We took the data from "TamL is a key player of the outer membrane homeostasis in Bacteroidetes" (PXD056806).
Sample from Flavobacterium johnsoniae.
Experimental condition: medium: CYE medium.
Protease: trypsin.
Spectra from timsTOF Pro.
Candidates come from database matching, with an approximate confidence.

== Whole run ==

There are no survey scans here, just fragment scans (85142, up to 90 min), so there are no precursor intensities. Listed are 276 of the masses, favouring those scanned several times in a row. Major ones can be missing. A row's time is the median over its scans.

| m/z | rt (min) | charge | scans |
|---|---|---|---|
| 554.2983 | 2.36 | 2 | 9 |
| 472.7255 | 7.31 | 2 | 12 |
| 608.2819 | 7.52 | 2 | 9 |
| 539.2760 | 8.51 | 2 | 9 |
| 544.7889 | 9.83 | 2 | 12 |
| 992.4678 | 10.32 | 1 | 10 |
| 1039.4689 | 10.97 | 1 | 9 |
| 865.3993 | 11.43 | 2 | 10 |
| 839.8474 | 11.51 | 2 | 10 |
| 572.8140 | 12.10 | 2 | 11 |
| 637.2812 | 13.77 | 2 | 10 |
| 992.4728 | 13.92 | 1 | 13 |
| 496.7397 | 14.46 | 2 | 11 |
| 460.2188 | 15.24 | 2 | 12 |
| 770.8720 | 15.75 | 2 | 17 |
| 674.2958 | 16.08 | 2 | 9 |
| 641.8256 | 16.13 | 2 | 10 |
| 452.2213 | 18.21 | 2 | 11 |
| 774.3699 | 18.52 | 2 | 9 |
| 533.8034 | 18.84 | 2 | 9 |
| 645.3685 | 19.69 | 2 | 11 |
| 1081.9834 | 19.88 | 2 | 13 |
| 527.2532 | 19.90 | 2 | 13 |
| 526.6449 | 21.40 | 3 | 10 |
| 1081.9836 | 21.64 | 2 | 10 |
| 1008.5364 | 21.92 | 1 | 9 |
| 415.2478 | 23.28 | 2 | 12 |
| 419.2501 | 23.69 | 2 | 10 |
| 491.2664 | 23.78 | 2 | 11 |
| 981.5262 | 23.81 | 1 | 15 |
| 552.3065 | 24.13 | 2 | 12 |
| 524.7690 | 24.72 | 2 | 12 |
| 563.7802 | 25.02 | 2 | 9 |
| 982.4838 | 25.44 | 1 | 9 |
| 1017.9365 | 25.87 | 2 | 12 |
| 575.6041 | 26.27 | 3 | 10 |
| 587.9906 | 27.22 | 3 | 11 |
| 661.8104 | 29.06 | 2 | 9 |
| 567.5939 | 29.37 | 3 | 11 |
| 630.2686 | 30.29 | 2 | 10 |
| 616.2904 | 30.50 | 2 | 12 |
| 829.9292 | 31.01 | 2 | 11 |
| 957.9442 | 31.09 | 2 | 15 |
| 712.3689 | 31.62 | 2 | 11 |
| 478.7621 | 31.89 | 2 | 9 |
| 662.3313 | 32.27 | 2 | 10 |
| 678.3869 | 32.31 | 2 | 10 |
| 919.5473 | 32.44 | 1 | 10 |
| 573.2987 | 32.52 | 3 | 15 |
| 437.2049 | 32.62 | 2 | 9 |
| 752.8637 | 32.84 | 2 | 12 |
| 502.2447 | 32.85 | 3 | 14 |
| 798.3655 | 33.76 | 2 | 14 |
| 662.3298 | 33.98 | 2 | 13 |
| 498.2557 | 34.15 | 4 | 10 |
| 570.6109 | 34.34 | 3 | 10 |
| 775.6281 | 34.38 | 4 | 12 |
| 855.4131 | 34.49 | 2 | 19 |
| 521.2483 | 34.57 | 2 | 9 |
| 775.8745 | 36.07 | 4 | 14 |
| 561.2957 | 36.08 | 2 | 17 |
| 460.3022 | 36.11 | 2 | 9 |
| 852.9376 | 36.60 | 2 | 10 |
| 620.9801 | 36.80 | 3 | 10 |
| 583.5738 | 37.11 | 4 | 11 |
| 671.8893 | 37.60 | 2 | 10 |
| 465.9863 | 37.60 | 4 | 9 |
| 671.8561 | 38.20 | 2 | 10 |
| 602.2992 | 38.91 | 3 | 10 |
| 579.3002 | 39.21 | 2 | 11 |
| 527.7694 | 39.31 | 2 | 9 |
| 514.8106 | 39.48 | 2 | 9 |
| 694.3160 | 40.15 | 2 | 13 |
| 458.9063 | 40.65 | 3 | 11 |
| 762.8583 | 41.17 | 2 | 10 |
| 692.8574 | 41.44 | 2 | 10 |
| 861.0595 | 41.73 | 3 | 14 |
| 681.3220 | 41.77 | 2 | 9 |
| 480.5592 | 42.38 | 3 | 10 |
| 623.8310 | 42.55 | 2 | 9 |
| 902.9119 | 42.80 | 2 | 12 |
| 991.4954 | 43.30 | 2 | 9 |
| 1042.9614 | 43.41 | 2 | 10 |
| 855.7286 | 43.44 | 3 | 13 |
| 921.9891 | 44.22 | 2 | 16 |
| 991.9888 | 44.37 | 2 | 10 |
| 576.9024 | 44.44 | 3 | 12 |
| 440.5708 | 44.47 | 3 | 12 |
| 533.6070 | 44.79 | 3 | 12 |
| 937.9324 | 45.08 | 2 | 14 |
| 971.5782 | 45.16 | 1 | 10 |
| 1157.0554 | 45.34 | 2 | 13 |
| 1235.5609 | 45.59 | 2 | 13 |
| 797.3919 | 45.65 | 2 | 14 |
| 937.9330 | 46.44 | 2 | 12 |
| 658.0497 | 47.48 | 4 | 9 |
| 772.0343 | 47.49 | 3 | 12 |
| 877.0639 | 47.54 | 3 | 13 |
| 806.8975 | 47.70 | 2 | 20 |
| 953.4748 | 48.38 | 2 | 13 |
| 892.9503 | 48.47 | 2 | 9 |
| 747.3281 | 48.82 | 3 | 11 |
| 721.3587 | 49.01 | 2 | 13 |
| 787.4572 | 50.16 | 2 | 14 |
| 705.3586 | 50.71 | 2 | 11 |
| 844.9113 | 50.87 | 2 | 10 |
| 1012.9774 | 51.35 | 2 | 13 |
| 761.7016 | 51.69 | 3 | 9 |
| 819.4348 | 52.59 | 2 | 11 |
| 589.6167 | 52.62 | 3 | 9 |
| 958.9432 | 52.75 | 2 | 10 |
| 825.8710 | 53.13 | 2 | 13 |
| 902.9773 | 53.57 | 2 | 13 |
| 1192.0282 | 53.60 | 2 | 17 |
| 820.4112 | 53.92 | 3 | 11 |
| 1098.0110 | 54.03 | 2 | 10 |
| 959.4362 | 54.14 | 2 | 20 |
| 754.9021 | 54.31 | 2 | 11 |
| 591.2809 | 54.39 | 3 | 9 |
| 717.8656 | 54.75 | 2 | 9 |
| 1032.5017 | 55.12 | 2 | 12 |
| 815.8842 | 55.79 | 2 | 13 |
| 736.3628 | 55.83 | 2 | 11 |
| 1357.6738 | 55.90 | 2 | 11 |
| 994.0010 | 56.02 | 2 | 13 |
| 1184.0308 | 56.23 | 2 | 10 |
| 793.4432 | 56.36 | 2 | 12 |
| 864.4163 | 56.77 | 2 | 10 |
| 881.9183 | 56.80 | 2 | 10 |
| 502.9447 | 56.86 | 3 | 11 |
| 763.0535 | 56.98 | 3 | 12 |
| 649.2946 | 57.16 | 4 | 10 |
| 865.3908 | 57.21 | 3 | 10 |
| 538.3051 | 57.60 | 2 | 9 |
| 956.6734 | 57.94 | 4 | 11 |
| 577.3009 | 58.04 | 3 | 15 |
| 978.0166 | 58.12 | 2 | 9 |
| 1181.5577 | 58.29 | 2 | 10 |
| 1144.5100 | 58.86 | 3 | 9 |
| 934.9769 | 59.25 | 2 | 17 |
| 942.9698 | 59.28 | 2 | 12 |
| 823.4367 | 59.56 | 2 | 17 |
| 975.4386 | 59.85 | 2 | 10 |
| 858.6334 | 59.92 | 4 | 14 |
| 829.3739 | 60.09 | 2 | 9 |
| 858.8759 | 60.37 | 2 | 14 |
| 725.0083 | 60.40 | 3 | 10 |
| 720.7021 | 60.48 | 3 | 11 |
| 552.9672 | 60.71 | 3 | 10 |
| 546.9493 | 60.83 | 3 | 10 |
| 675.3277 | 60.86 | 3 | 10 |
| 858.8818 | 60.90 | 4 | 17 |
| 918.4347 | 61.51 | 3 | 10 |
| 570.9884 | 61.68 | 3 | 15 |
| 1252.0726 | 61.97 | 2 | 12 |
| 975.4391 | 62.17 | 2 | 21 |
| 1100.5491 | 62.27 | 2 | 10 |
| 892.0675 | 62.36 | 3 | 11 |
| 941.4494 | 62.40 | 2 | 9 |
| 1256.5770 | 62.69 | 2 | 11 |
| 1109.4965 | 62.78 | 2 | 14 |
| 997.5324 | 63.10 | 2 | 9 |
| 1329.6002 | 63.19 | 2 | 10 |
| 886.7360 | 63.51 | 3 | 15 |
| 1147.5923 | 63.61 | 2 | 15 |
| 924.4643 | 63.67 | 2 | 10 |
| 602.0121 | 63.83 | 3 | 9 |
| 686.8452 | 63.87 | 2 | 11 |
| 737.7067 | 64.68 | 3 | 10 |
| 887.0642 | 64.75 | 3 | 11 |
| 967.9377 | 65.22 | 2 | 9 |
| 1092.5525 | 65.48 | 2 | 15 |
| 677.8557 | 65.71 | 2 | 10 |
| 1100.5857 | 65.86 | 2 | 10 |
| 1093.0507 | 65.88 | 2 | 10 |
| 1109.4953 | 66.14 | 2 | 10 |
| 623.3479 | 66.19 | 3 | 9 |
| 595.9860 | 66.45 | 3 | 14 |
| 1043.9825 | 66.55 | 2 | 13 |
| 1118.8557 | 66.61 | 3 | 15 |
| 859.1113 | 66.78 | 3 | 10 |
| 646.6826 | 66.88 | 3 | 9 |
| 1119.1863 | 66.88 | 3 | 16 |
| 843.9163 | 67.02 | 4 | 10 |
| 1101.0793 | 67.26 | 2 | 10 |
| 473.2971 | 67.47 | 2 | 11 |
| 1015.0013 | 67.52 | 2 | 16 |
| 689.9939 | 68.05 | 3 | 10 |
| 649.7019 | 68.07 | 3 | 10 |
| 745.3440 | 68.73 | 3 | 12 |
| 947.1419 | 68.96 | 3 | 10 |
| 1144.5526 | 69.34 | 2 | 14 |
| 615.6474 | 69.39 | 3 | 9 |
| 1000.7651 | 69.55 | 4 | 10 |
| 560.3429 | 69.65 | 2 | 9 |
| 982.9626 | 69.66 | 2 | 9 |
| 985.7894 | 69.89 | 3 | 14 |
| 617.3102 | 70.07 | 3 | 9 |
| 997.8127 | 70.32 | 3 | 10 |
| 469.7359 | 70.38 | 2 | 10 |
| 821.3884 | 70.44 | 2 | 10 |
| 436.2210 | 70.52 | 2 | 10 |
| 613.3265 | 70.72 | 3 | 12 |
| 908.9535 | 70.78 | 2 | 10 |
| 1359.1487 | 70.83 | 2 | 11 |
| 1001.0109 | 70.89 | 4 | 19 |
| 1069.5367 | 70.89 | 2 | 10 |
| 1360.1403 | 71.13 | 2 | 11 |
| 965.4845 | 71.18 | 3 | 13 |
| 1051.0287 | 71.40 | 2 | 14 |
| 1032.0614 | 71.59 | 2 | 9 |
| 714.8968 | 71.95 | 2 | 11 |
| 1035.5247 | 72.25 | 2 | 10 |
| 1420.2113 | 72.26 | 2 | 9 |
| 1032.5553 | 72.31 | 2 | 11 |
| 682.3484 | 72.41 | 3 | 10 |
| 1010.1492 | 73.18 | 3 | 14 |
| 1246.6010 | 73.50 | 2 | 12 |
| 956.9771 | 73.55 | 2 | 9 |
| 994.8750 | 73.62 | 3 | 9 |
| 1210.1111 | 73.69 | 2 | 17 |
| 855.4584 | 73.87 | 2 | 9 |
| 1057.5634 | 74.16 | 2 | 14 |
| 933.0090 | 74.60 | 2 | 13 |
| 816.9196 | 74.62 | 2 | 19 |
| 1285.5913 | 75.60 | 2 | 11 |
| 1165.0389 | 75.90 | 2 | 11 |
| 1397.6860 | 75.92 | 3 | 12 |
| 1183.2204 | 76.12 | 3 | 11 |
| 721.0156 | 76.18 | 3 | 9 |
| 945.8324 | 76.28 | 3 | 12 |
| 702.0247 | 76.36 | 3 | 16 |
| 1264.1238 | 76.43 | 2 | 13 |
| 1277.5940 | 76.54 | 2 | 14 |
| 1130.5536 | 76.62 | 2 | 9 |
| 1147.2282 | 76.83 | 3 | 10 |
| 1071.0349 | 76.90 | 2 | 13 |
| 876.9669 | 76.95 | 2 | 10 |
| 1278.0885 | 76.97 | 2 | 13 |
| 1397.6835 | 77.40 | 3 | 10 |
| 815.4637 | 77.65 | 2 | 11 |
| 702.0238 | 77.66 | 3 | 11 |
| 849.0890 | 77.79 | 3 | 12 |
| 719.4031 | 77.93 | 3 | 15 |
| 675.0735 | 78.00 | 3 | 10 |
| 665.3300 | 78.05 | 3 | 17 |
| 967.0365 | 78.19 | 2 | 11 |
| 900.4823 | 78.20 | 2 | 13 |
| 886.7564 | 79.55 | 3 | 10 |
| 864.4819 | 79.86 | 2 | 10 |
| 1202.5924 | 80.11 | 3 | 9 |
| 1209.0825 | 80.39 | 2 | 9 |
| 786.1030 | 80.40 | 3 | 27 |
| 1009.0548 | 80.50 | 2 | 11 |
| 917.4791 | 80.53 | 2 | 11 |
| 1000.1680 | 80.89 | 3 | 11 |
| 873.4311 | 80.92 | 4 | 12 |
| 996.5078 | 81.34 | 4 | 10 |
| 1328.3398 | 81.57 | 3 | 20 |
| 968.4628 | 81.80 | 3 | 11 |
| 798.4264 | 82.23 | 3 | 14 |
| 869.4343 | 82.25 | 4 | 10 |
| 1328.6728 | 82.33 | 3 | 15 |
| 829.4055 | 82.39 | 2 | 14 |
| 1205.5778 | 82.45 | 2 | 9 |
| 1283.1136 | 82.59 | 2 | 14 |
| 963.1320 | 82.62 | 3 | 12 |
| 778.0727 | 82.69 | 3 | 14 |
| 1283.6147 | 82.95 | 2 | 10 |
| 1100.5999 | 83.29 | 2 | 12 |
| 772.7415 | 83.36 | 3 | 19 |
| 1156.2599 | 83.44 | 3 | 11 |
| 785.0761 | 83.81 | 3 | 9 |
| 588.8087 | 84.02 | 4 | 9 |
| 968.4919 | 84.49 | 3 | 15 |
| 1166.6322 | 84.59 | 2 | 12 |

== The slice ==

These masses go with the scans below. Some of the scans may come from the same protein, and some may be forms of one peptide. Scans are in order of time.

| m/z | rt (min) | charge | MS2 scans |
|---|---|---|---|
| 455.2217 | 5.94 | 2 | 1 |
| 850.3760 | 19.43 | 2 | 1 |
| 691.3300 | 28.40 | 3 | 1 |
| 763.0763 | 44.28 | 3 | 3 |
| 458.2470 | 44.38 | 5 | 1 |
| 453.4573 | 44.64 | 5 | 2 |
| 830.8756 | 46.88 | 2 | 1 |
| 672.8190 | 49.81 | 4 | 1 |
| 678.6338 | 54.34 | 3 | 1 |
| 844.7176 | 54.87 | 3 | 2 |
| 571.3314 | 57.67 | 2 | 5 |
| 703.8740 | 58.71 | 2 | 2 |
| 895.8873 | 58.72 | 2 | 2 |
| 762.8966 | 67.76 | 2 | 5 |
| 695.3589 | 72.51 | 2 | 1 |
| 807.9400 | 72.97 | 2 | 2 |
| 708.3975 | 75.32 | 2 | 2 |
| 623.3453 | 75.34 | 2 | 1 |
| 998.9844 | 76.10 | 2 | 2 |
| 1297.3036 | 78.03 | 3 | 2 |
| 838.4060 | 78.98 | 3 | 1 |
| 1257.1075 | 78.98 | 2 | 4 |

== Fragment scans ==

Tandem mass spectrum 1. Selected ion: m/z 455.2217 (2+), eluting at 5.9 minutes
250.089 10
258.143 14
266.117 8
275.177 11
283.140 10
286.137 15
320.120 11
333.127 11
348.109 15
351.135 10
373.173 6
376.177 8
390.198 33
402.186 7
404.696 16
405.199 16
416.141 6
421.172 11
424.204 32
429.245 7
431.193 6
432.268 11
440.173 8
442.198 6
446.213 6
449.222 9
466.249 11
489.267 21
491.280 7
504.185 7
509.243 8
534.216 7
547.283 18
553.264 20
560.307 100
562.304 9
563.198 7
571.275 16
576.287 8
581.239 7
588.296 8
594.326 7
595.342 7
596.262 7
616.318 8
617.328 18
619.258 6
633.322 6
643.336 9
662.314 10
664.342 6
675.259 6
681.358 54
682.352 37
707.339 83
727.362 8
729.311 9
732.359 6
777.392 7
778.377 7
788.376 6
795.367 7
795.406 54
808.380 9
Proposed sequence: TTM[Oxidation]AVDQK, 0.99
Protein: TonB-dependent transporter Oar-like beta-barrel domain-containing protein (Fjoh_3841, A5FD66)
Labelled peaks:
m/z 560.307: y5
m/z 707.339: y6
m/z 390.198: y3
m/z 489.267: y4
m/z 404.696: y7++
m/z 405.199: y7++ isotope
m/z 571.275: b6-CH4SO
m/z 258.143: y2-NH3
m/z 421.172: b4
m/z 275.177: y2
m/z 808.380: y7
m/z 643.336: y6-CH4SO
m/z 446.213: prec-H2O++
m/z 373.173: y3-NH3

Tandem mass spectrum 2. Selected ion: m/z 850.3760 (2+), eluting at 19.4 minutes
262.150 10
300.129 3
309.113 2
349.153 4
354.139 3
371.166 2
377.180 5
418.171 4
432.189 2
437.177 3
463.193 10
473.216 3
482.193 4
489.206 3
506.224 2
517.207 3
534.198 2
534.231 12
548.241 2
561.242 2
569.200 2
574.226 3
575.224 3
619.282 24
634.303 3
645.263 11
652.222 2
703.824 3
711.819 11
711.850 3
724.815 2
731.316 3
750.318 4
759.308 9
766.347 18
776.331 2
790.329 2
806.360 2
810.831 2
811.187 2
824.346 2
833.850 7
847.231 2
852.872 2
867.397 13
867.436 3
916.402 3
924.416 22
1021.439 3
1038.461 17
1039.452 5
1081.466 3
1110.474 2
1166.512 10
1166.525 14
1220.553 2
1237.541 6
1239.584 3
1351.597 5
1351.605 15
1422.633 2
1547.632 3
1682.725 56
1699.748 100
Proposed sequence: YNANAGANGTFGGQDSR, 0.99
Protein: TonB-dependent transporter Oar-like beta-barrel domain-containing protein (Fjoh_3841, A5FD66)
Labelled peaks:
m/z 1699.748: prec
m/z 619.282: y6
m/z 924.416: y9
m/z 766.347: y7
m/z 1038.461: y10
m/z 1166.525: y12
m/z 867.397: y8
m/z 534.231: b5
m/z 645.263: b7-NH3
m/z 711.819: y15++
m/z 262.150: y2
m/z 463.193: b4
m/z 759.308: b8-NH3
m/z 1237.541: y13
m/z 377.180: y3
m/z 1351.597: y14
m/z 349.153: b3
m/z 1081.466: b11
m/z 574.226: b6-NH3
m/z 916.402: b10-H2O
m/z 517.207: b5-NH3
m/z 1021.439: y10-NH3
m/z 300.129: internal NAN
m/z 776.331: b8
m/z 1422.633: y15
m/z 371.166: internal NANA

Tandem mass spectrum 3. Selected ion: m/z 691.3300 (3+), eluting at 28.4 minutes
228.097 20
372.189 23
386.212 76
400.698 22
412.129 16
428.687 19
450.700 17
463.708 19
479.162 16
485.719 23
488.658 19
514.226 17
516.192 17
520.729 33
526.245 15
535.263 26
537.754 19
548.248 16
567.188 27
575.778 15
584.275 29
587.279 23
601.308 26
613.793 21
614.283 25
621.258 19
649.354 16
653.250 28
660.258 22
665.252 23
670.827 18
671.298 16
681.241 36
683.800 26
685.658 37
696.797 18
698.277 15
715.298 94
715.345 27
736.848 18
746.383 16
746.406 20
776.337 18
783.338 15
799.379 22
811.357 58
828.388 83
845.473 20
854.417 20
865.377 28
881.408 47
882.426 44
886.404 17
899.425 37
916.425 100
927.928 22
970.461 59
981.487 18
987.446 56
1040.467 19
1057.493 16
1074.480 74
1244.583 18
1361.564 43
Proposed sequence: SINGNNDLAVSASNNNTPNR, 0.99
Protein: TonB-dependent transporter Oar-like beta-barrel domain-containing protein (Fjoh_3841, A5FD66)
Labelled peaks:
m/z 916.425: y8
m/z 715.298: b7
m/z 828.388: b8
m/z 386.212: y3
m/z 1074.480: y10
m/z 811.357: b8-NH3
m/z 987.446: y9
m/z 881.408: b9-H2O
m/z 685.658: prec-NH3+++
m/z 899.425: b9
m/z 584.275: y5-NH3
m/z 715.345: y6
m/z 601.308: y5
m/z 614.283: y12-NH3++
m/z 587.279: y11++
m/z 372.189: b4
m/z 485.719: y9-NH3++
m/z 927.928: y18-NH3++
m/z 613.793: y12-H2O++
m/z 537.754: y10++
m/z 670.827: y13-NH3++
m/z 736.848: y14++
m/z 1244.583: y12
m/z 698.277: b7-NH3

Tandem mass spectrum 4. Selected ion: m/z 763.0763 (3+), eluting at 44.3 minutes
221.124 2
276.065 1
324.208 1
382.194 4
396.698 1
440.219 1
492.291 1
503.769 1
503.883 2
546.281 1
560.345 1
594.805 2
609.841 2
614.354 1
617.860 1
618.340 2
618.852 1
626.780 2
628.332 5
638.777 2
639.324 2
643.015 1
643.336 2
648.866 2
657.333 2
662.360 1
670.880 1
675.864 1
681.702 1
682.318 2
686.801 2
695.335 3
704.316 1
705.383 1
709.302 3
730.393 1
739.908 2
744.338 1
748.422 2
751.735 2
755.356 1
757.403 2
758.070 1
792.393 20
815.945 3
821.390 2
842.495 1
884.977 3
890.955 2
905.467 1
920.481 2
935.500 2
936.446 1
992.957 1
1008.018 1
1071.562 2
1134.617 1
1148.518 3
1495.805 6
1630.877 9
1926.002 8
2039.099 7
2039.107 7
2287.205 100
Proposed sequence: TFIGTHPGKDVTIKPGTFNEK, 0.90
Protein: TonB-dependent transporter Oar-like beta-barrel domain-containing protein (Fjoh_3841, A5FD66)
Labelled peaks:
m/z 2287.205: prec
m/z 792.393: y7
m/z 1630.877: y15
m/z 1926.002: y18
m/z 2039.099: y19
m/z 1495.805: b14
m/z 695.335: y6
m/z 815.945: y15++
m/z 920.481: y8
m/z 639.324: b6-H2O
m/z 657.333: b6
m/z 748.422: b14++
m/z 757.403: prec-NH3+++
m/z 739.908: b14-NH3++
m/z 675.864: b13-NH3++
m/z 730.393: y13-NH3++
m/z 1134.617: y10
m/z 396.698: y7++

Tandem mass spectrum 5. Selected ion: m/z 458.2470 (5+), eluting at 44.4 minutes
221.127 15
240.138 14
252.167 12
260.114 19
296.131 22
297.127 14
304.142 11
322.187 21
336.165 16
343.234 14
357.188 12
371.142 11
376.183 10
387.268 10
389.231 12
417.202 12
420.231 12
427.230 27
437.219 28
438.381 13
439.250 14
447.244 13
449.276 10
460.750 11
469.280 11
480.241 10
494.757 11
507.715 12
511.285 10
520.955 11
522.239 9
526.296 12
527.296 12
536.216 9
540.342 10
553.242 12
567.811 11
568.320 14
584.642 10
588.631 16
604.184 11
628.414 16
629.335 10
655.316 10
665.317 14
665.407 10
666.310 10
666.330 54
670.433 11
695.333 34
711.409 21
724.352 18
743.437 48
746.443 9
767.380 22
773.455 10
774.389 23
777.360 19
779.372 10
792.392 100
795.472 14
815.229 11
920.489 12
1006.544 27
Same neutral mass as scan 4, at another charge and at about the same time. Shared peaks include scan 4's y6, y7 and y8.
Proposed sequence: TFIGTHPGKDVTIKPGTFNEK, 0.90
Protein: TonB-dependent transporter Oar-like beta-barrel domain-containing protein (Fjoh_3841, A5FD66)
Labelled peaks:
m/z 792.392: y7
m/z 695.333: y6
m/z 1006.544: b19++
m/z 774.389: y7-H2O
m/z 336.165: internal THP
m/z 221.127: a2
m/z 343.234: internal TIK
m/z 920.489: y8
m/z 460.750: y8++
m/z 567.811: y10++

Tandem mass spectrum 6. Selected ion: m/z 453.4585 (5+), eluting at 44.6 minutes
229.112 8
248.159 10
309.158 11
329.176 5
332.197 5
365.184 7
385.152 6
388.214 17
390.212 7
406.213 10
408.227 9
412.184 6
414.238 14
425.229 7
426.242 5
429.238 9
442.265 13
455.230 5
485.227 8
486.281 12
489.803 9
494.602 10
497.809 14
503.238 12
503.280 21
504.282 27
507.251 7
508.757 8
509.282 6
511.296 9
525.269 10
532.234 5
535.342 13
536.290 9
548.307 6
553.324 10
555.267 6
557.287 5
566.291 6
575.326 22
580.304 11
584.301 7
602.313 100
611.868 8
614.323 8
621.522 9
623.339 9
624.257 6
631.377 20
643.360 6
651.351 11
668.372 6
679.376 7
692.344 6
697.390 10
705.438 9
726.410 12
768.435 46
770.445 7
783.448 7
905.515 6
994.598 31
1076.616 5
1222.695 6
Proposed sequence: STKGEVLPGATVEIIHKPTGTK, 0.90
Protein: TonB-dependent transporter Oar-like beta-barrel domain-containing protein (Fjoh_3841, A5FD66)
Labelled peaks:
m/z 602.313: b6
m/z 768.435: y7
m/z 994.598: y9
m/z 503.280: y5
m/z 631.377: y6
m/z 388.214: y4-H2O
m/z 497.809: y9++
m/z 726.410: y14++
m/z 503.238: b5
m/z 553.324: y10-H2O++
m/z 248.159: y2
m/z 697.390: b7-H2O
m/z 485.227: b5-H2O
m/z 611.868: y11++
m/z 584.301: b6-H2O
m/z 1222.695: y11
m/z 426.242: b9-H2O++

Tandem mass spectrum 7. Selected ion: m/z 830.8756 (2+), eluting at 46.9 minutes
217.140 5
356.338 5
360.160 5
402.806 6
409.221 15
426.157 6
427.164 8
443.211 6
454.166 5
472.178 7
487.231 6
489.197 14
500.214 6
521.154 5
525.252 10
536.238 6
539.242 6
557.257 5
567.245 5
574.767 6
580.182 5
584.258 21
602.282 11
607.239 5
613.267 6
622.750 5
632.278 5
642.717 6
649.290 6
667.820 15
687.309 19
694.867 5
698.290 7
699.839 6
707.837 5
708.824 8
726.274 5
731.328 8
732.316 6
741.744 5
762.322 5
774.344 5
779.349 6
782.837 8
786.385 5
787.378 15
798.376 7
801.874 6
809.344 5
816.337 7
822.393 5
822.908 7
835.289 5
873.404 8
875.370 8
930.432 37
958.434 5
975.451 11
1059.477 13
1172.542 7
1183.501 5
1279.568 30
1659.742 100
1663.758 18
Proposed sequence: SGTNEIEGSVYN[Deamidated]SFR, 0.98
Protein: TonB-dependent transporter Oar-like beta-barrel domain-containing protein (Fjoh_3841, A5FD66)
Labelled peaks:
m/z 930.432: y8
m/z 584.258: b6-H2O
m/z 687.309: y5
m/z 409.221: y3
m/z 489.197: b5
m/z 1059.477: y9
m/z 602.282: b6
m/z 873.404: y7
m/z 875.370: b9
m/z 731.328: b7
m/z 1172.542: y10
m/z 786.385: y6

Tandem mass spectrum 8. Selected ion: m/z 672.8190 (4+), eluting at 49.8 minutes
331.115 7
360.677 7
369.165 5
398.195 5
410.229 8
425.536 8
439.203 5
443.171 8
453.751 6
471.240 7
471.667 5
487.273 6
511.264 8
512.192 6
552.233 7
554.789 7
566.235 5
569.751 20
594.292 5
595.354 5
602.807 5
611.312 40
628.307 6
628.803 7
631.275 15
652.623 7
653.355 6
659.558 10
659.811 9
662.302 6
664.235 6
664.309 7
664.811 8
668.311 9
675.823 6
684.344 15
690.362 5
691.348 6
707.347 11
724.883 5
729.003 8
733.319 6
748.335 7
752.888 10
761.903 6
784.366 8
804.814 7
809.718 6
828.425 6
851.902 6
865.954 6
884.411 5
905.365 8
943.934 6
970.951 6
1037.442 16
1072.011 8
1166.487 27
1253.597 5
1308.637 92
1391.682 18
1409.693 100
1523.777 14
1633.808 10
Proposed sequence: YVFHNSSSDELTSNSNSLGFGNRR, 0.90
Protein: TonB-dependent transporter Oar-like beta-barrel domain-containing protein (Fjoh_3841, A5FD66)
Labelled peaks:
m/z 1409.693: y13
m/z 1308.637: y12
m/z 611.312: y11++
m/z 1166.487: b10
m/z 1391.682: y13-H2O
m/z 1037.442: b9
m/z 631.275: b11-H2O++
m/z 1633.808: y15-H2O
m/z 752.888: y14-H2O++
m/z 668.311: prec-H2O++++
m/z 410.229: y7++
m/z 905.365: b8-NH3
m/z 748.335: b6
m/z 970.951: y18++
m/z 453.751: y8++
m/z 761.903: y14++

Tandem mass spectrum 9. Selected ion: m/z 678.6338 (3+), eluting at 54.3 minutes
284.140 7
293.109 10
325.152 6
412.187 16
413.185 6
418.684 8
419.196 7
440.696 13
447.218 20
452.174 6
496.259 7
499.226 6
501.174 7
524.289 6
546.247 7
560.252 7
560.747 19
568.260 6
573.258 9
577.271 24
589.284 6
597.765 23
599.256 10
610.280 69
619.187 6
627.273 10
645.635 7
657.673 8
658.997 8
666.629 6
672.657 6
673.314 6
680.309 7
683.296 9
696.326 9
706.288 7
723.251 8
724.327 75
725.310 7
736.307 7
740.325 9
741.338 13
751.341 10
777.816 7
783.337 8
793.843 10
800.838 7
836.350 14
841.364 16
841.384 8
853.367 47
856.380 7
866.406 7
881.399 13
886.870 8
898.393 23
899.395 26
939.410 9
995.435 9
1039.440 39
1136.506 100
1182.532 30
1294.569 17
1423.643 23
Proposed sequence: DKFGYETGPWENYDANK, 0.99
Protein: TonB-dependent transporter Oar-like beta-barrel domain-containing protein (Fjoh_3841, A5FD66)
Labelled peaks:
m/z 1136.506: y9
m/z 724.327: y6
m/z 610.280: y5
m/z 853.367: y7
m/z 1039.440: y8
m/z 899.395: b8 isotope
m/z 898.393: b8
m/z 447.218: y4
m/z 1294.569: y11
m/z 841.364: b7
m/z 412.187: b7-H2O++
m/z 836.350: y7-NH3
m/z 440.696: b8-H2O++
m/z 793.843: y13++
m/z 995.435: b9
m/z 740.325: b6
m/z 886.870: y15-H2O++
m/z 284.140: internal PW
m/z 560.252: y9-NH3++
m/z 413.185: internal PWE

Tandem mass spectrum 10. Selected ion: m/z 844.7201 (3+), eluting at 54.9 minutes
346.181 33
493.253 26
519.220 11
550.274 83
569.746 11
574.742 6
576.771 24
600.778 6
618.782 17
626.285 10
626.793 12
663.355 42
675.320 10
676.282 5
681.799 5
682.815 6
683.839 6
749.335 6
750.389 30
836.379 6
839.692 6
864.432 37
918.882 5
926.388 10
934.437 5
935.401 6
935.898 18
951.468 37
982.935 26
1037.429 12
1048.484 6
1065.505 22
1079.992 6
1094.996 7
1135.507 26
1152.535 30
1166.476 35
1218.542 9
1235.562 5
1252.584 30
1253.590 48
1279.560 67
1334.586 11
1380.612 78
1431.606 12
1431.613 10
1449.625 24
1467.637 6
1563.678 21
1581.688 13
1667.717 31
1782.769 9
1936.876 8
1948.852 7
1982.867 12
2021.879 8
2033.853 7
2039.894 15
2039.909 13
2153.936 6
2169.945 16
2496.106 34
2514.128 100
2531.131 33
Compared with scan 8, this peptide measures about 156.11 Da lighter. The peaks in common include scan 8's b9 and b10. Moved by the same mass, divided by the ion's charge: scan 8's y12 to 1152.535 (y11 here), y13 to 1253.590 (y12 here), y14++ to 683.839 (y13++ here).
Proposed sequence: YVFHNSSSDELTSNSNSLGFGNR, 0.99
Protein: TonB-dependent transporter Oar-like beta-barrel domain-containing protein (Fjoh_3841, A5FD66)
Labelled peaks:
m/z 550.274: y5
m/z 1380.612: b12
m/z 1279.560: b11
m/z 1253.590: y12
m/z 663.355: y6
m/z 951.468: y9
m/z 864.432: y8
m/z 1166.476: b10
m/z 346.181: y3
m/z 750.389: y7
m/z 1152.535: y11
m/z 493.253: y4
m/z 982.935: b18-H2O++
m/z 1135.507: y21++
m/z 1449.625: b13-H2O
m/z 576.771: y11++
m/z 1065.505: y10
m/z 1563.678: b14-H2O
m/z 618.782: y12-NH3++
m/z 2169.945: b20-NH3
m/z 2039.894: b19
m/z 1581.688: b14
m/z 1037.429: b9
m/z 1982.867: b18
m/z 519.220: b9++
m/z 926.388: b17-H2O++
m/z 675.320: y13-NH3++
m/z 1782.769: b16
m/z 2021.879: b19-H2O
m/z 1048.484: y10-NH3
m/z 574.742: b10-H2O++
m/z 683.839: y13++
m/z 935.401: b17++
m/z 1467.637: b13
m/z 1235.562: y12-H2O
m/z 681.799: b12-H2O++
m/z 934.437: y9-NH3

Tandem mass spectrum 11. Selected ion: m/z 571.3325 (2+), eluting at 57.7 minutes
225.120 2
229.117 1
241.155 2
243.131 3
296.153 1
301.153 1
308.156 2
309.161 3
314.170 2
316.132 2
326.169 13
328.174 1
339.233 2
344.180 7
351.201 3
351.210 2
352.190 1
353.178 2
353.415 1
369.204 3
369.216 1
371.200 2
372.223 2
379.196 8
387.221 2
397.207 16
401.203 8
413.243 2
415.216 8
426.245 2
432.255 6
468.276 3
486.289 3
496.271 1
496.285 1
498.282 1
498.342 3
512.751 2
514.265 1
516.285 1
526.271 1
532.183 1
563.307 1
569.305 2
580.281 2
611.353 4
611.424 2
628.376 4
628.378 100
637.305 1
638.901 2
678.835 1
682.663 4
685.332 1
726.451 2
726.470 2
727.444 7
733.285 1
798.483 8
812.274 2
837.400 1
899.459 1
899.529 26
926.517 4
Proposed sequence: EITAVPVLGSR, 0.99
Protein: TonB-dependent transporter Oar-like beta-barrel domain-containing protein (Fjoh_3841, A5FD66)
Labelled peaks:
m/z 628.378: y6
m/z 899.529: y9
m/z 397.207: b4-H2O
m/z 326.169: b3-H2O
m/z 798.483: y8
m/z 415.216: b4
m/z 344.180: b3
m/z 727.444: y7
m/z 432.255: y4
m/z 611.353: y6-NH3
m/z 243.131: b2
m/z 387.221: a4
m/z 225.120: b2-H2O
m/z 496.271: b5-H2O

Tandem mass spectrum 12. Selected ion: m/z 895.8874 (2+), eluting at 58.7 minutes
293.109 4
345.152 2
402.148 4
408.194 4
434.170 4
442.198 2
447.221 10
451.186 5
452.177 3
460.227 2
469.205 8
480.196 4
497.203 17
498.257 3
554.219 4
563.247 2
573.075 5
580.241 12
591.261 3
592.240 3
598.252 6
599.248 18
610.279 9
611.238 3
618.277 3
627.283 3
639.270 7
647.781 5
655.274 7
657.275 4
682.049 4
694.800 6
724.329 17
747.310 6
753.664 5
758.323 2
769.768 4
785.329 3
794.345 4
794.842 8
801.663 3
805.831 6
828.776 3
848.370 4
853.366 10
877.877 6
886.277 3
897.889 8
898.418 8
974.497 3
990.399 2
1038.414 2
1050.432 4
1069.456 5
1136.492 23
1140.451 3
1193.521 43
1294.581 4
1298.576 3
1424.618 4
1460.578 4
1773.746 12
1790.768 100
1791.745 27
Against scan 9, the neutral mass is about 243.12 Da lighter. Shared peaks include that scan's y4, y5, y6, y7, y9 and y11. Moved by the same mass: that scan's b6 to 497.203 (b4 here), b7 to 598.252 (b5 here), b8 to 655.274 (b6 here).
Proposed sequence: FGYETGPWENYDANK, 0.99
Protein: TonB-dependent transporter Oar-like beta-barrel domain-containing protein (Fjoh_3841, A5FD66)
Labelled peaks:
m/z 1790.768: prec
m/z 1193.521: y10
m/z 1136.492: y9
m/z 497.203: b4
m/z 724.329: y6
m/z 580.241: b5-H2O
m/z 853.366: y7
m/z 447.221: y4
m/z 610.279: y5
m/z 469.205: a4
m/z 639.270: y11-NH3++
m/z 655.274: b6
m/z 598.252: b5
m/z 647.781: y11++
m/z 1294.581: y11
m/z 785.329: y13-NH3++

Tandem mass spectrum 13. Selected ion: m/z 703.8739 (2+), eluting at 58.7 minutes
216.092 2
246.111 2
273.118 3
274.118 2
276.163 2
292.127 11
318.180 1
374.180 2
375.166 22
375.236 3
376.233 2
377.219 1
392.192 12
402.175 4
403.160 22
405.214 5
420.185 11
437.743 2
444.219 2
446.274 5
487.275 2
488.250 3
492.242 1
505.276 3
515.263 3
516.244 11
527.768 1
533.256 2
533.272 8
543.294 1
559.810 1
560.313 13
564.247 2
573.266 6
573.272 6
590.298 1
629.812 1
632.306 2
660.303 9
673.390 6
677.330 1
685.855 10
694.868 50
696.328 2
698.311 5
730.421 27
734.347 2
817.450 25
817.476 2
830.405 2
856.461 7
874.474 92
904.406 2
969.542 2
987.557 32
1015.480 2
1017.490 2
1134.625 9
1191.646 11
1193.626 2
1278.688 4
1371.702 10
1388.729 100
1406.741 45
Proposed sequence: QSGFLGSGINAVTR, 0.99
Protein: TonB-dependent transporter Oar-like beta-barrel domain-containing protein (Fjoh_3841, A5FD66)
Labelled peaks:
m/z 874.474: y9
m/z 694.868: prec-H2O++
m/z 1406.741: prec
m/z 987.557: y10
m/z 730.421: y7
m/z 817.450: y8
m/z 403.160: b4-NH3
m/z 560.313: y5
m/z 392.192: a4
m/z 516.244: b5-NH3
m/z 1191.646: y12
m/z 292.127: internal SGF
m/z 420.185: b4
m/z 1134.625: y11
m/z 660.303: b7-NH3
m/z 533.272: b5
m/z 856.461: y9-H2O
m/z 573.266: b6-NH3
m/z 673.390: y6
m/z 446.274: y4
m/z 405.214: internal SGFL
m/z 402.175: b4-H2O
m/z 1278.688: y13
m/z 505.276: a5
m/z 273.118: b3
m/z 515.263: b5-H2O
m/z 375.236: y3
m/z 734.347: b8
m/z 1015.480: b11-NH3
m/z 830.405: b9-NH3
m/z 274.118: internal SGF-H2O
m/z 276.163: y2
m/z 437.743: y9++
m/z 969.542: y10-H2O
m/z 590.298: b6
m/z 318.180: internal GFL
m/z 677.330: b7
m/z 543.294: y5-NH3

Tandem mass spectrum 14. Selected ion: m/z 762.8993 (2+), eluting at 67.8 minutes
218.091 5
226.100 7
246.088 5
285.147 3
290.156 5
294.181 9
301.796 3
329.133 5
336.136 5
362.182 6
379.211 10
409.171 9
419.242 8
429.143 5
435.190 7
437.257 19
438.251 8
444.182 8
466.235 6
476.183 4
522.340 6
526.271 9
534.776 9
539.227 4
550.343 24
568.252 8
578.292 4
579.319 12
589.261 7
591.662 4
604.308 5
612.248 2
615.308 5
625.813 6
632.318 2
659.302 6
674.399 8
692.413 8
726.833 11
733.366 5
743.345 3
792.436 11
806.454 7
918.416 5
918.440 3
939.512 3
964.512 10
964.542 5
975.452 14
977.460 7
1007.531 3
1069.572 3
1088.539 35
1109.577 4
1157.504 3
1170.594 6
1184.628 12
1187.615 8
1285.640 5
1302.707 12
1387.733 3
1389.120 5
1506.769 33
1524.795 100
Proposed sequence: HSIVLGANFEYFK, 0.99
Protein: TonB-dependent transporter Oar-like beta-barrel domain-containing protein (Fjoh_3841, A5FD66)
Labelled peaks:
m/z 1524.795: prec
m/z 1088.539: y9
m/z 550.343: b5
m/z 437.257: b4
m/z 975.452: y8
m/z 792.436: b8
m/z 526.271: b10-NH3++
m/z 534.776: b10++
m/z 294.181: y2
m/z 1187.615: y10
m/z 419.242: b4-H2O
m/z 1170.594: y10-NH3
m/z 522.340: a5
m/z 733.366: y5
m/z 1387.733: y12
m/z 918.440: y7
m/z 939.512: b9

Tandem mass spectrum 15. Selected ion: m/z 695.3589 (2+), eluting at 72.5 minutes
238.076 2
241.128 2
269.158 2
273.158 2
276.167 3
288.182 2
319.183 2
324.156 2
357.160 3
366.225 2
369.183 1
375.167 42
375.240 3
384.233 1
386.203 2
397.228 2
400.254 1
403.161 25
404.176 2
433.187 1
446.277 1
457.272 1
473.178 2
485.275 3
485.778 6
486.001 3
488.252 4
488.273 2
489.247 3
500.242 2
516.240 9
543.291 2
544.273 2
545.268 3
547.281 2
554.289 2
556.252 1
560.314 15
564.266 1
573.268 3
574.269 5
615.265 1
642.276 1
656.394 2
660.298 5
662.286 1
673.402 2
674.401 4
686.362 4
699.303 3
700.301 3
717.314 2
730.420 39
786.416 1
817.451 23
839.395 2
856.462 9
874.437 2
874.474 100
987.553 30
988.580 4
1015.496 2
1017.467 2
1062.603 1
Against scan 13, the neutral mass is about 17.03 Da lighter. Recurring here: that scan's y3, y4, y5, y6, y7, y8, y9 and y10. Moved by the same mass: scan 13's b4 to 403.161, b5 to 516.240, b6 to 573.268, b7 to 660.298, b8 to 717.314.
Proposed sequence: [Gln->pyro-Glu]-QSGFLGSGINAVTR, 0.99
Protein: TonB-dependent transporter Oar-like beta-barrel domain-containing protein (Fjoh_3841, A5FD66)
Labelled peaks:
m/z 874.474: y9
m/z 375.167: a4
m/z 730.420: y7
m/z 987.553: y10
m/z 403.161: b4
m/z 817.451: y8
m/z 560.314: y5
m/z 856.462: y9-H2O
m/z 516.240: b5
m/z 485.778: y10-NH3++
m/z 660.298: b7
m/z 488.252: a5
m/z 686.362: prec-H2O++
m/z 375.240: y3
m/z 545.268: a6
m/z 276.167: y2
m/z 485.275: y10-H2O++
m/z 573.268: b6
m/z 700.301: b8-NH3
m/z 699.303: b8-H2O
m/z 673.402: y6
m/z 1015.496: b11
m/z 717.314: b8
m/z 543.291: y5-NH3
m/z 386.203: internal NAVT
m/z 446.277: y4
m/z 642.276: b7-H2O

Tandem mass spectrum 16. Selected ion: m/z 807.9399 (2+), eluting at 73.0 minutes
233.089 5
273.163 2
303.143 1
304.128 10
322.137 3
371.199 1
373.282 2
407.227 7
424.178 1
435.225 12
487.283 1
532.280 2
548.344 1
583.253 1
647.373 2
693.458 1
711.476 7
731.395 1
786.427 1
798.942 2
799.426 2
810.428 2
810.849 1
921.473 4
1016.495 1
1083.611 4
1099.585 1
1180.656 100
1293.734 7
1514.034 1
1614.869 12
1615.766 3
Proposed sequence: YSALPGGEEPLQILK, 0.90
Protein: TonB-dependent transporter Oar-like beta-barrel domain-containing protein (Fjoh_3841, A5FD66)
Labelled peaks:
m/z 1180.656: y11
m/z 435.225: b4
m/z 1614.869: prec
m/z 304.128: b3-H2O
m/z 711.476: y6
m/z 407.227: a4
m/z 1293.734: y12
m/z 233.089: b2-H2O
m/z 1083.611: y10
m/z 322.137: b3
m/z 647.373: y12++
m/z 798.942: prec-H2O++
m/z 373.282: y3
m/z 532.280: b5
m/z 799.426: prec-NH3++

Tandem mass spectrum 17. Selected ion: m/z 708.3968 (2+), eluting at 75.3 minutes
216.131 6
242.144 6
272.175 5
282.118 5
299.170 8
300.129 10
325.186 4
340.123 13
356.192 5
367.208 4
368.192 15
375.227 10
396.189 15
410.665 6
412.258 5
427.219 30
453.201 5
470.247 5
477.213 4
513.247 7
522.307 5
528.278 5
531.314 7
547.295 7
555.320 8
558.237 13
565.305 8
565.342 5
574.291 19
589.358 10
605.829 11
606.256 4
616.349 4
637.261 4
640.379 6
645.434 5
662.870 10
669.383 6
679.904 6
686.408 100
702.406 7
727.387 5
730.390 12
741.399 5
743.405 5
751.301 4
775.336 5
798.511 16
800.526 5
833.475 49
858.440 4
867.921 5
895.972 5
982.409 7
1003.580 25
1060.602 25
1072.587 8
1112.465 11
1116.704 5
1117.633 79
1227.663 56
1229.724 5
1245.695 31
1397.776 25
Proposed sequence: GLQGGGLFPTIDIK, 0.99
Protein: TonB-dependent transporter Oar-like beta-barrel domain-containing protein (Fjoh_3841, A5FD66)
Labelled peaks:
m/z 686.408: y6
m/z 1117.633: y11
m/z 1227.663: y12-H2O
m/z 833.475: y7
m/z 1245.695: y12
m/z 427.219: internal PTID
m/z 1003.580: y9
m/z 1060.602: y10
m/z 396.189: b5-NH3
m/z 730.390: b8
m/z 300.129: internal QGGG
m/z 375.227: y3
m/z 589.358: y5
m/z 565.305: b7-H2O
m/z 299.170: b3
m/z 669.383: y6-NH3
m/z 356.192: b4
m/z 453.201: b6-NH3

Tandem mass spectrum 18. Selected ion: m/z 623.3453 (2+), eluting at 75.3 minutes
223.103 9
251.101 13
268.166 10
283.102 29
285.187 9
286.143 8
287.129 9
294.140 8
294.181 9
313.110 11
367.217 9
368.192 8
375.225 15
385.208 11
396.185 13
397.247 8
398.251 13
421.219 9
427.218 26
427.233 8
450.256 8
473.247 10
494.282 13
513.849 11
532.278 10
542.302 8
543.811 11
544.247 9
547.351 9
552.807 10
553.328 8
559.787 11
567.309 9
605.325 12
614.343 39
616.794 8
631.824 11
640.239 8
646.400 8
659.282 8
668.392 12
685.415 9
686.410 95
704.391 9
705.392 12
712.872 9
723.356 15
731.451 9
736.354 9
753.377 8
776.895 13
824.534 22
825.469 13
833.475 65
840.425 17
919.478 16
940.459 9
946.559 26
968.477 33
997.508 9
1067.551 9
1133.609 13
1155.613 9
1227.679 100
Relative to scan 17, this peptide measures about 170.10 Da lighter. Shared peaks include scan 17's y3, y6 and y7.
Proposed sequence: QGGGLFPTIDIK, 0.90
Protein: TonB-dependent transporter Oar-like beta-barrel domain-containing protein (Fjoh_3841, A5FD66)
Labelled peaks:
m/z 686.410: y6
m/z 833.475: y7
m/z 614.343: prec-H2O++
m/z 968.477: b10-H2O
m/z 283.102: b4-NH3
m/z 946.559: y8
m/z 427.218: internal PTID
m/z 375.225: y3
m/z 396.185: b5-NH3
m/z 668.392: y6-H2O

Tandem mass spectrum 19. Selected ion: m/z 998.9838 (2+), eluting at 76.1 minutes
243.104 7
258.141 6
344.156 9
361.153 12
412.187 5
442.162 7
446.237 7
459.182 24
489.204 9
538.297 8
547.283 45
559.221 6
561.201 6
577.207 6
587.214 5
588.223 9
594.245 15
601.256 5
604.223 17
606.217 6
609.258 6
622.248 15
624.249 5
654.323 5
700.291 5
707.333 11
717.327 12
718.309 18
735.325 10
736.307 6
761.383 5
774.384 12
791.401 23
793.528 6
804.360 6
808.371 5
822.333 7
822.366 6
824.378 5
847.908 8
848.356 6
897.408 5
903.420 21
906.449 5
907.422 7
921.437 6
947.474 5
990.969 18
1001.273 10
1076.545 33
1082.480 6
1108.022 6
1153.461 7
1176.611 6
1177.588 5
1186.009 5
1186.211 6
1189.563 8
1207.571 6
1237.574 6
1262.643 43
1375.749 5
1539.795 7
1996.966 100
Proposed sequence: N[Deamidated]GANTYISVGLDPFTQGNK, 0.70; or NGAN[Deamidated]TYISVGLDPFTQGNK, 0.30
Protein: TonB-dependent transporter Oar-like beta-barrel domain-containing protein (Fjoh_3841, A5FD66)
Labelled peaks, assuming the first:
m/z 1996.966: prec
m/z 547.283: y5
m/z 1262.643: y12
m/z 1076.545: y10
m/z 459.182: b5
m/z 791.401: y7
m/z 903.420: b9-H2O
m/z 718.309: b7-NH3
m/z 622.248: b6
m/z 774.384: y7-NH3
m/z 717.327: b7-H2O
m/z 707.333: a7
m/z 735.325: b7
m/z 344.156: internal GANT
m/z 446.237: y4
m/z 442.162: b5-NH3
m/z 804.360: b8-H2O
m/z 822.366: b8
m/z 921.437: b9
m/z 761.383: y14-NH3++
m/z 906.449: y8
m/z 1375.749: y13

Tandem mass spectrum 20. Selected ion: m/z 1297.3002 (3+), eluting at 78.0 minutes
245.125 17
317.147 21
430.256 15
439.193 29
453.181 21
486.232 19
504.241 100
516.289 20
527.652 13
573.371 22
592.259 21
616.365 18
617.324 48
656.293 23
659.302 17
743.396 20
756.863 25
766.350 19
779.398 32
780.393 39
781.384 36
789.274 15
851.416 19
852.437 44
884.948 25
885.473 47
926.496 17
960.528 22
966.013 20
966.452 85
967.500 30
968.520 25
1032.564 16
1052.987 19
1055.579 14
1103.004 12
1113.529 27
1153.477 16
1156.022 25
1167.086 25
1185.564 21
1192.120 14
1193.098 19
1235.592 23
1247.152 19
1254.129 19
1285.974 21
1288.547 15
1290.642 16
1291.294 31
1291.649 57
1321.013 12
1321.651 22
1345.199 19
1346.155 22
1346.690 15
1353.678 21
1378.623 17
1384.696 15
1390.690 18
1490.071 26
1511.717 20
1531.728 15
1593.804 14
Proposed sequence: FAPLSVTNTVNGANVVTTYTEAQQQAAFDAYINQDK, 0.90
Protein: TonB-dependent transporter Oar-like beta-barrel domain-containing protein (Fjoh_3841, A5FD66)
Labelled peaks:
m/z 504.241: y4
m/z 966.452: y8
m/z 1291.649: prec-NH3+++
m/z 617.324: y5
m/z 780.393: y6
m/z 1291.294: prec-H2O+++
m/z 1113.529: y9
m/z 317.147: internal TNT
m/z 516.289: b5
m/z 1511.717: y13
m/z 851.416: y7
m/z 486.232: y4-H2O
m/z 1103.004: y19++

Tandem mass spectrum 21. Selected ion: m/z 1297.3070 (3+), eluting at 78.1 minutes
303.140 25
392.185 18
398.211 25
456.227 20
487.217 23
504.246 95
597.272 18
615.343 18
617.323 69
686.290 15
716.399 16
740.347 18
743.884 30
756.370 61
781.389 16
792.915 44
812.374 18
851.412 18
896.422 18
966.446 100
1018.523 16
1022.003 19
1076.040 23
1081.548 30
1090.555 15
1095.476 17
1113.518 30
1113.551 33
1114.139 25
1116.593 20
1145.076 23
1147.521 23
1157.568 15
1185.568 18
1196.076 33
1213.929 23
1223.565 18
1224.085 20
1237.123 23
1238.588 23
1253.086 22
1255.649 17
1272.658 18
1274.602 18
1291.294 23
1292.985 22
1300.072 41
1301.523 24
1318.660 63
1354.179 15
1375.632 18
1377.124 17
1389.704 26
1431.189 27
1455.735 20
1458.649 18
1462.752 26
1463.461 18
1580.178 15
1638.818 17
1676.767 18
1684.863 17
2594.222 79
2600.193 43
The same precursor as scan 20 and at about the same time. Shared peaks include that scan's y4, y5, y7, y8 and y9.
Proposed sequence: FAPLSVTNTVNGANVVTTYTEAQQQAAFDAYINQDK, 0.90
Protein: TonB-dependent transporter Oar-like beta-barrel domain-containing protein (Fjoh_3841, A5FD66)
Labelled peaks:
m/z 966.446: y8
m/z 504.246: y4
m/z 617.323: y5
m/z 756.370: y13++
m/z 2600.193: y23-H2O
m/z 1113.518: y9
m/z 1291.294: prec-H2O+++
m/z 487.217: y4-NH3
m/z 1238.588: y11-NH3
m/z 615.343: b6
m/z 851.412: y7
m/z 1272.658: b13
m/z 1255.649: b13-NH3
m/z 716.399: b7

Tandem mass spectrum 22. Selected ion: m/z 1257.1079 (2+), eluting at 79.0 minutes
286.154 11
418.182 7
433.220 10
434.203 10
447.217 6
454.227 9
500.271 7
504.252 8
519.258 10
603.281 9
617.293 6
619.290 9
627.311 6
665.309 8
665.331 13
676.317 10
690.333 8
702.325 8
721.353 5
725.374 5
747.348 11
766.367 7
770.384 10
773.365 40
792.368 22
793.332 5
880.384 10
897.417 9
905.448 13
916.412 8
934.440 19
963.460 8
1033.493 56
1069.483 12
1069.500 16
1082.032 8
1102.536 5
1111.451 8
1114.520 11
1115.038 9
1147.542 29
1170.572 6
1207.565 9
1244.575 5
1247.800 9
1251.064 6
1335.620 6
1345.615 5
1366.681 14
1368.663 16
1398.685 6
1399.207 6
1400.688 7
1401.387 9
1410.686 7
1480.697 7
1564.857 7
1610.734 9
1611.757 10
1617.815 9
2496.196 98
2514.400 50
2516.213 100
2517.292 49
Proposed sequence: VWFADTALENPTVTAMTFANGEK, 0.99
Protein: TonB-dependent transporter Oar-like beta-barrel domain-containing protein (Fjoh_3841, A5FD66)
Labelled peaks:
m/z 1033.493: b9
m/z 773.365: b7-H2O
m/z 1147.542: b10
m/z 1069.500: y10
m/z 1366.681: y13
m/z 665.331: y6
m/z 1114.520: y21++
m/z 286.154: b2
m/z 880.384: y8-NH3
m/z 434.203: internal TFAN
m/z 433.220: b3
m/z 897.417: y8
m/z 454.227: internal LENP
m/z 619.290: b5
m/z 1207.565: y22++
m/z 504.252: b4
m/z 702.325: b6-H2O
m/z 1480.697: y14
m/z 766.367: y7
m/z 447.217: y4
m/z 1345.615: b12
m/z 1244.575: b11

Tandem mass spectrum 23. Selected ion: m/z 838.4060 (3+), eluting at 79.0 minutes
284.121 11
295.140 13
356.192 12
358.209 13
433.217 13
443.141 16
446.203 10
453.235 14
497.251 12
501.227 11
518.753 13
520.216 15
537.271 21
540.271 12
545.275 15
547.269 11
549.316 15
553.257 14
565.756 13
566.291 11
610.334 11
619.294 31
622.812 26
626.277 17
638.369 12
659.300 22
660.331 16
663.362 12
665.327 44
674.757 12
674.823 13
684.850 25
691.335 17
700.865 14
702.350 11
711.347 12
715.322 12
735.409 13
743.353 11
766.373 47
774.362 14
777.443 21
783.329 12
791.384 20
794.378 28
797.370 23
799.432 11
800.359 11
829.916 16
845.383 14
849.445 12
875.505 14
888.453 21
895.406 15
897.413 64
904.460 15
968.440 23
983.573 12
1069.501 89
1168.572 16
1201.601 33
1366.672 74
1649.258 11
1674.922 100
The same neutral mass as scan 22, in a different charge state and at about the same time. The peaks in common include scan 22's b3, b5, y6, y7, y8, y10 and y13.
Proposed sequence: VWFADTALENPTVTAMTFANGEK, 0.99
Protein: TonB-dependent transporter Oar-like beta-barrel domain-containing protein (Fjoh_3841, A5FD66)
Labelled peaks:
m/z 1069.501: y10
m/z 1366.672: y13
m/z 897.413: y8
m/z 766.373: y7
m/z 665.327: y6
m/z 619.294: b5
m/z 968.440: y9
m/z 888.453: y17-H2O++
m/z 791.384: b7
m/z 1168.572: y11
m/z 904.460: b8
m/z 433.217: b3
m/z 674.823: y13-H2O++
m/z 743.353: y21+++
m/z 501.227: y5-NH3

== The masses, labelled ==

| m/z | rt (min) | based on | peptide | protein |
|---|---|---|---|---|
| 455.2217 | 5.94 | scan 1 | TTM[Oxidation]AVDQK | TonB-dependent transporter Oar-like beta-barrel domain-containing protein (A5FD66) |
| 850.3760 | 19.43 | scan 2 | YNANAGANGTFGGQDSR | TonB-dependent transporter Oar-like beta-barrel domain-containing protein (A5FD66) |
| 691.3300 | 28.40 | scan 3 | SINGNNDLAVSASNNNTPNR | TonB-dependent transporter Oar-like beta-barrel domain-containing protein (A5FD66) |
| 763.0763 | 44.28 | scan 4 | TFIGTHPGKDVTIKPGTFNEK | TonB-dependent transporter Oar-like beta-barrel domain-containing protein (A5FD66) |
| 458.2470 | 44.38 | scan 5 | TFIGTHPGKDVTIKPGTFNEK | TonB-dependent transporter Oar-like beta-barrel domain-containing protein (A5FD66) |
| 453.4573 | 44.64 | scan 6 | STKGEVLPGATVEIIHKPTGTK | TonB-dependent transporter Oar-like beta-barrel domain-containing protein (A5FD66) |
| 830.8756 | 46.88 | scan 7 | SGTNEIEGSVYN[Deamidated]SFR | TonB-dependent transporter Oar-like beta-barrel domain-containing protein (A5FD66) |
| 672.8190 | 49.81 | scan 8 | YVFHNSSSDELTSNSNSLGFGNRR | TonB-dependent transporter Oar-like beta-barrel domain-containing protein (A5FD66) |
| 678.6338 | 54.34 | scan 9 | DKFGYETGPWENYDANK | TonB-dependent transporter Oar-like beta-barrel domain-containing protein (A5FD66) |
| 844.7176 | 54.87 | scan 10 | YVFHNSSSDELTSNSNSLGFGNR | TonB-dependent transporter Oar-like beta-barrel domain-containing protein (A5FD66) |
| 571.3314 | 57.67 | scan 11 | EITAVPVLGSR | TonB-dependent transporter Oar-like beta-barrel domain-containing protein (A5FD66) |
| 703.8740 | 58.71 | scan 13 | QSGFLGSGINAVTR | TonB-dependent transporter Oar-like beta-barrel domain-containing protein (A5FD66) |
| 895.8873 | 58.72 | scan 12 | FGYETGPWENYDANK | TonB-dependent transporter Oar-like beta-barrel domain-containing protein (A5FD66) |
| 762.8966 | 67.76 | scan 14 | HSIVLGANFEYFK | TonB-dependent transporter Oar-like beta-barrel domain-containing protein (A5FD66) |
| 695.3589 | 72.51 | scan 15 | [Gln->pyro-Glu]-QSGFLGSGINAVTR | TonB-dependent transporter Oar-like beta-barrel domain-containing protein (A5FD66) |
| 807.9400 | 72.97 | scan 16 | YSALPGGEEPLQILK | TonB-dependent transporter Oar-like beta-barrel domain-containing protein (A5FD66) |
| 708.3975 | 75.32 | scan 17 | GLQGGGLFPTIDIK | TonB-dependent transporter Oar-like beta-barrel domain-containing protein (A5FD66) |
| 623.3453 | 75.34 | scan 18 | QGGGLFPTIDIK | TonB-dependent transporter Oar-like beta-barrel domain-containing protein (A5FD66) |
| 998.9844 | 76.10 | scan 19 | N[Deamidated]GANTYISVGLDPFTQGNK (site uncertain) | TonB-dependent transporter Oar-like beta-barrel domain-containing protein (A5FD66) |
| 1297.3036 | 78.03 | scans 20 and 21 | FAPLSVTNTVNGANVVTTYTEAQQQAAFDAYINQDK | TonB-dependent transporter Oar-like beta-barrel domain-containing protein (A5FD66) |
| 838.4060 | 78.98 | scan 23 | VWFADTALENPTVTAMTFANGEK | TonB-dependent transporter Oar-like beta-barrel domain-containing protein (A5FD66) |
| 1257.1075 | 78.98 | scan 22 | VWFADTALENPTVTAMTFANGEK | TonB-dependent transporter Oar-like beta-barrel domain-containing protein (A5FD66) |

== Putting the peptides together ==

- Scans 1, 2, 3, 4, 5, 6, 7, 8, 9, 10, 11, 12, 13, 14, 15, 16, 17, 18, 19, 20, 21, 22 and 23: 19 peptides of TonB-dependent transporter Oar-like beta-barrel domain-containing protein (Fjoh_3841, A5FD66). These scans cover residues 31-52, 140-150, 158-174, 225-253, 258-278, 340-356, 379-402, 452-484, 503-515, 565-579, 608-630, 741-748, 863-882 and 945-980 of its 1105 residues.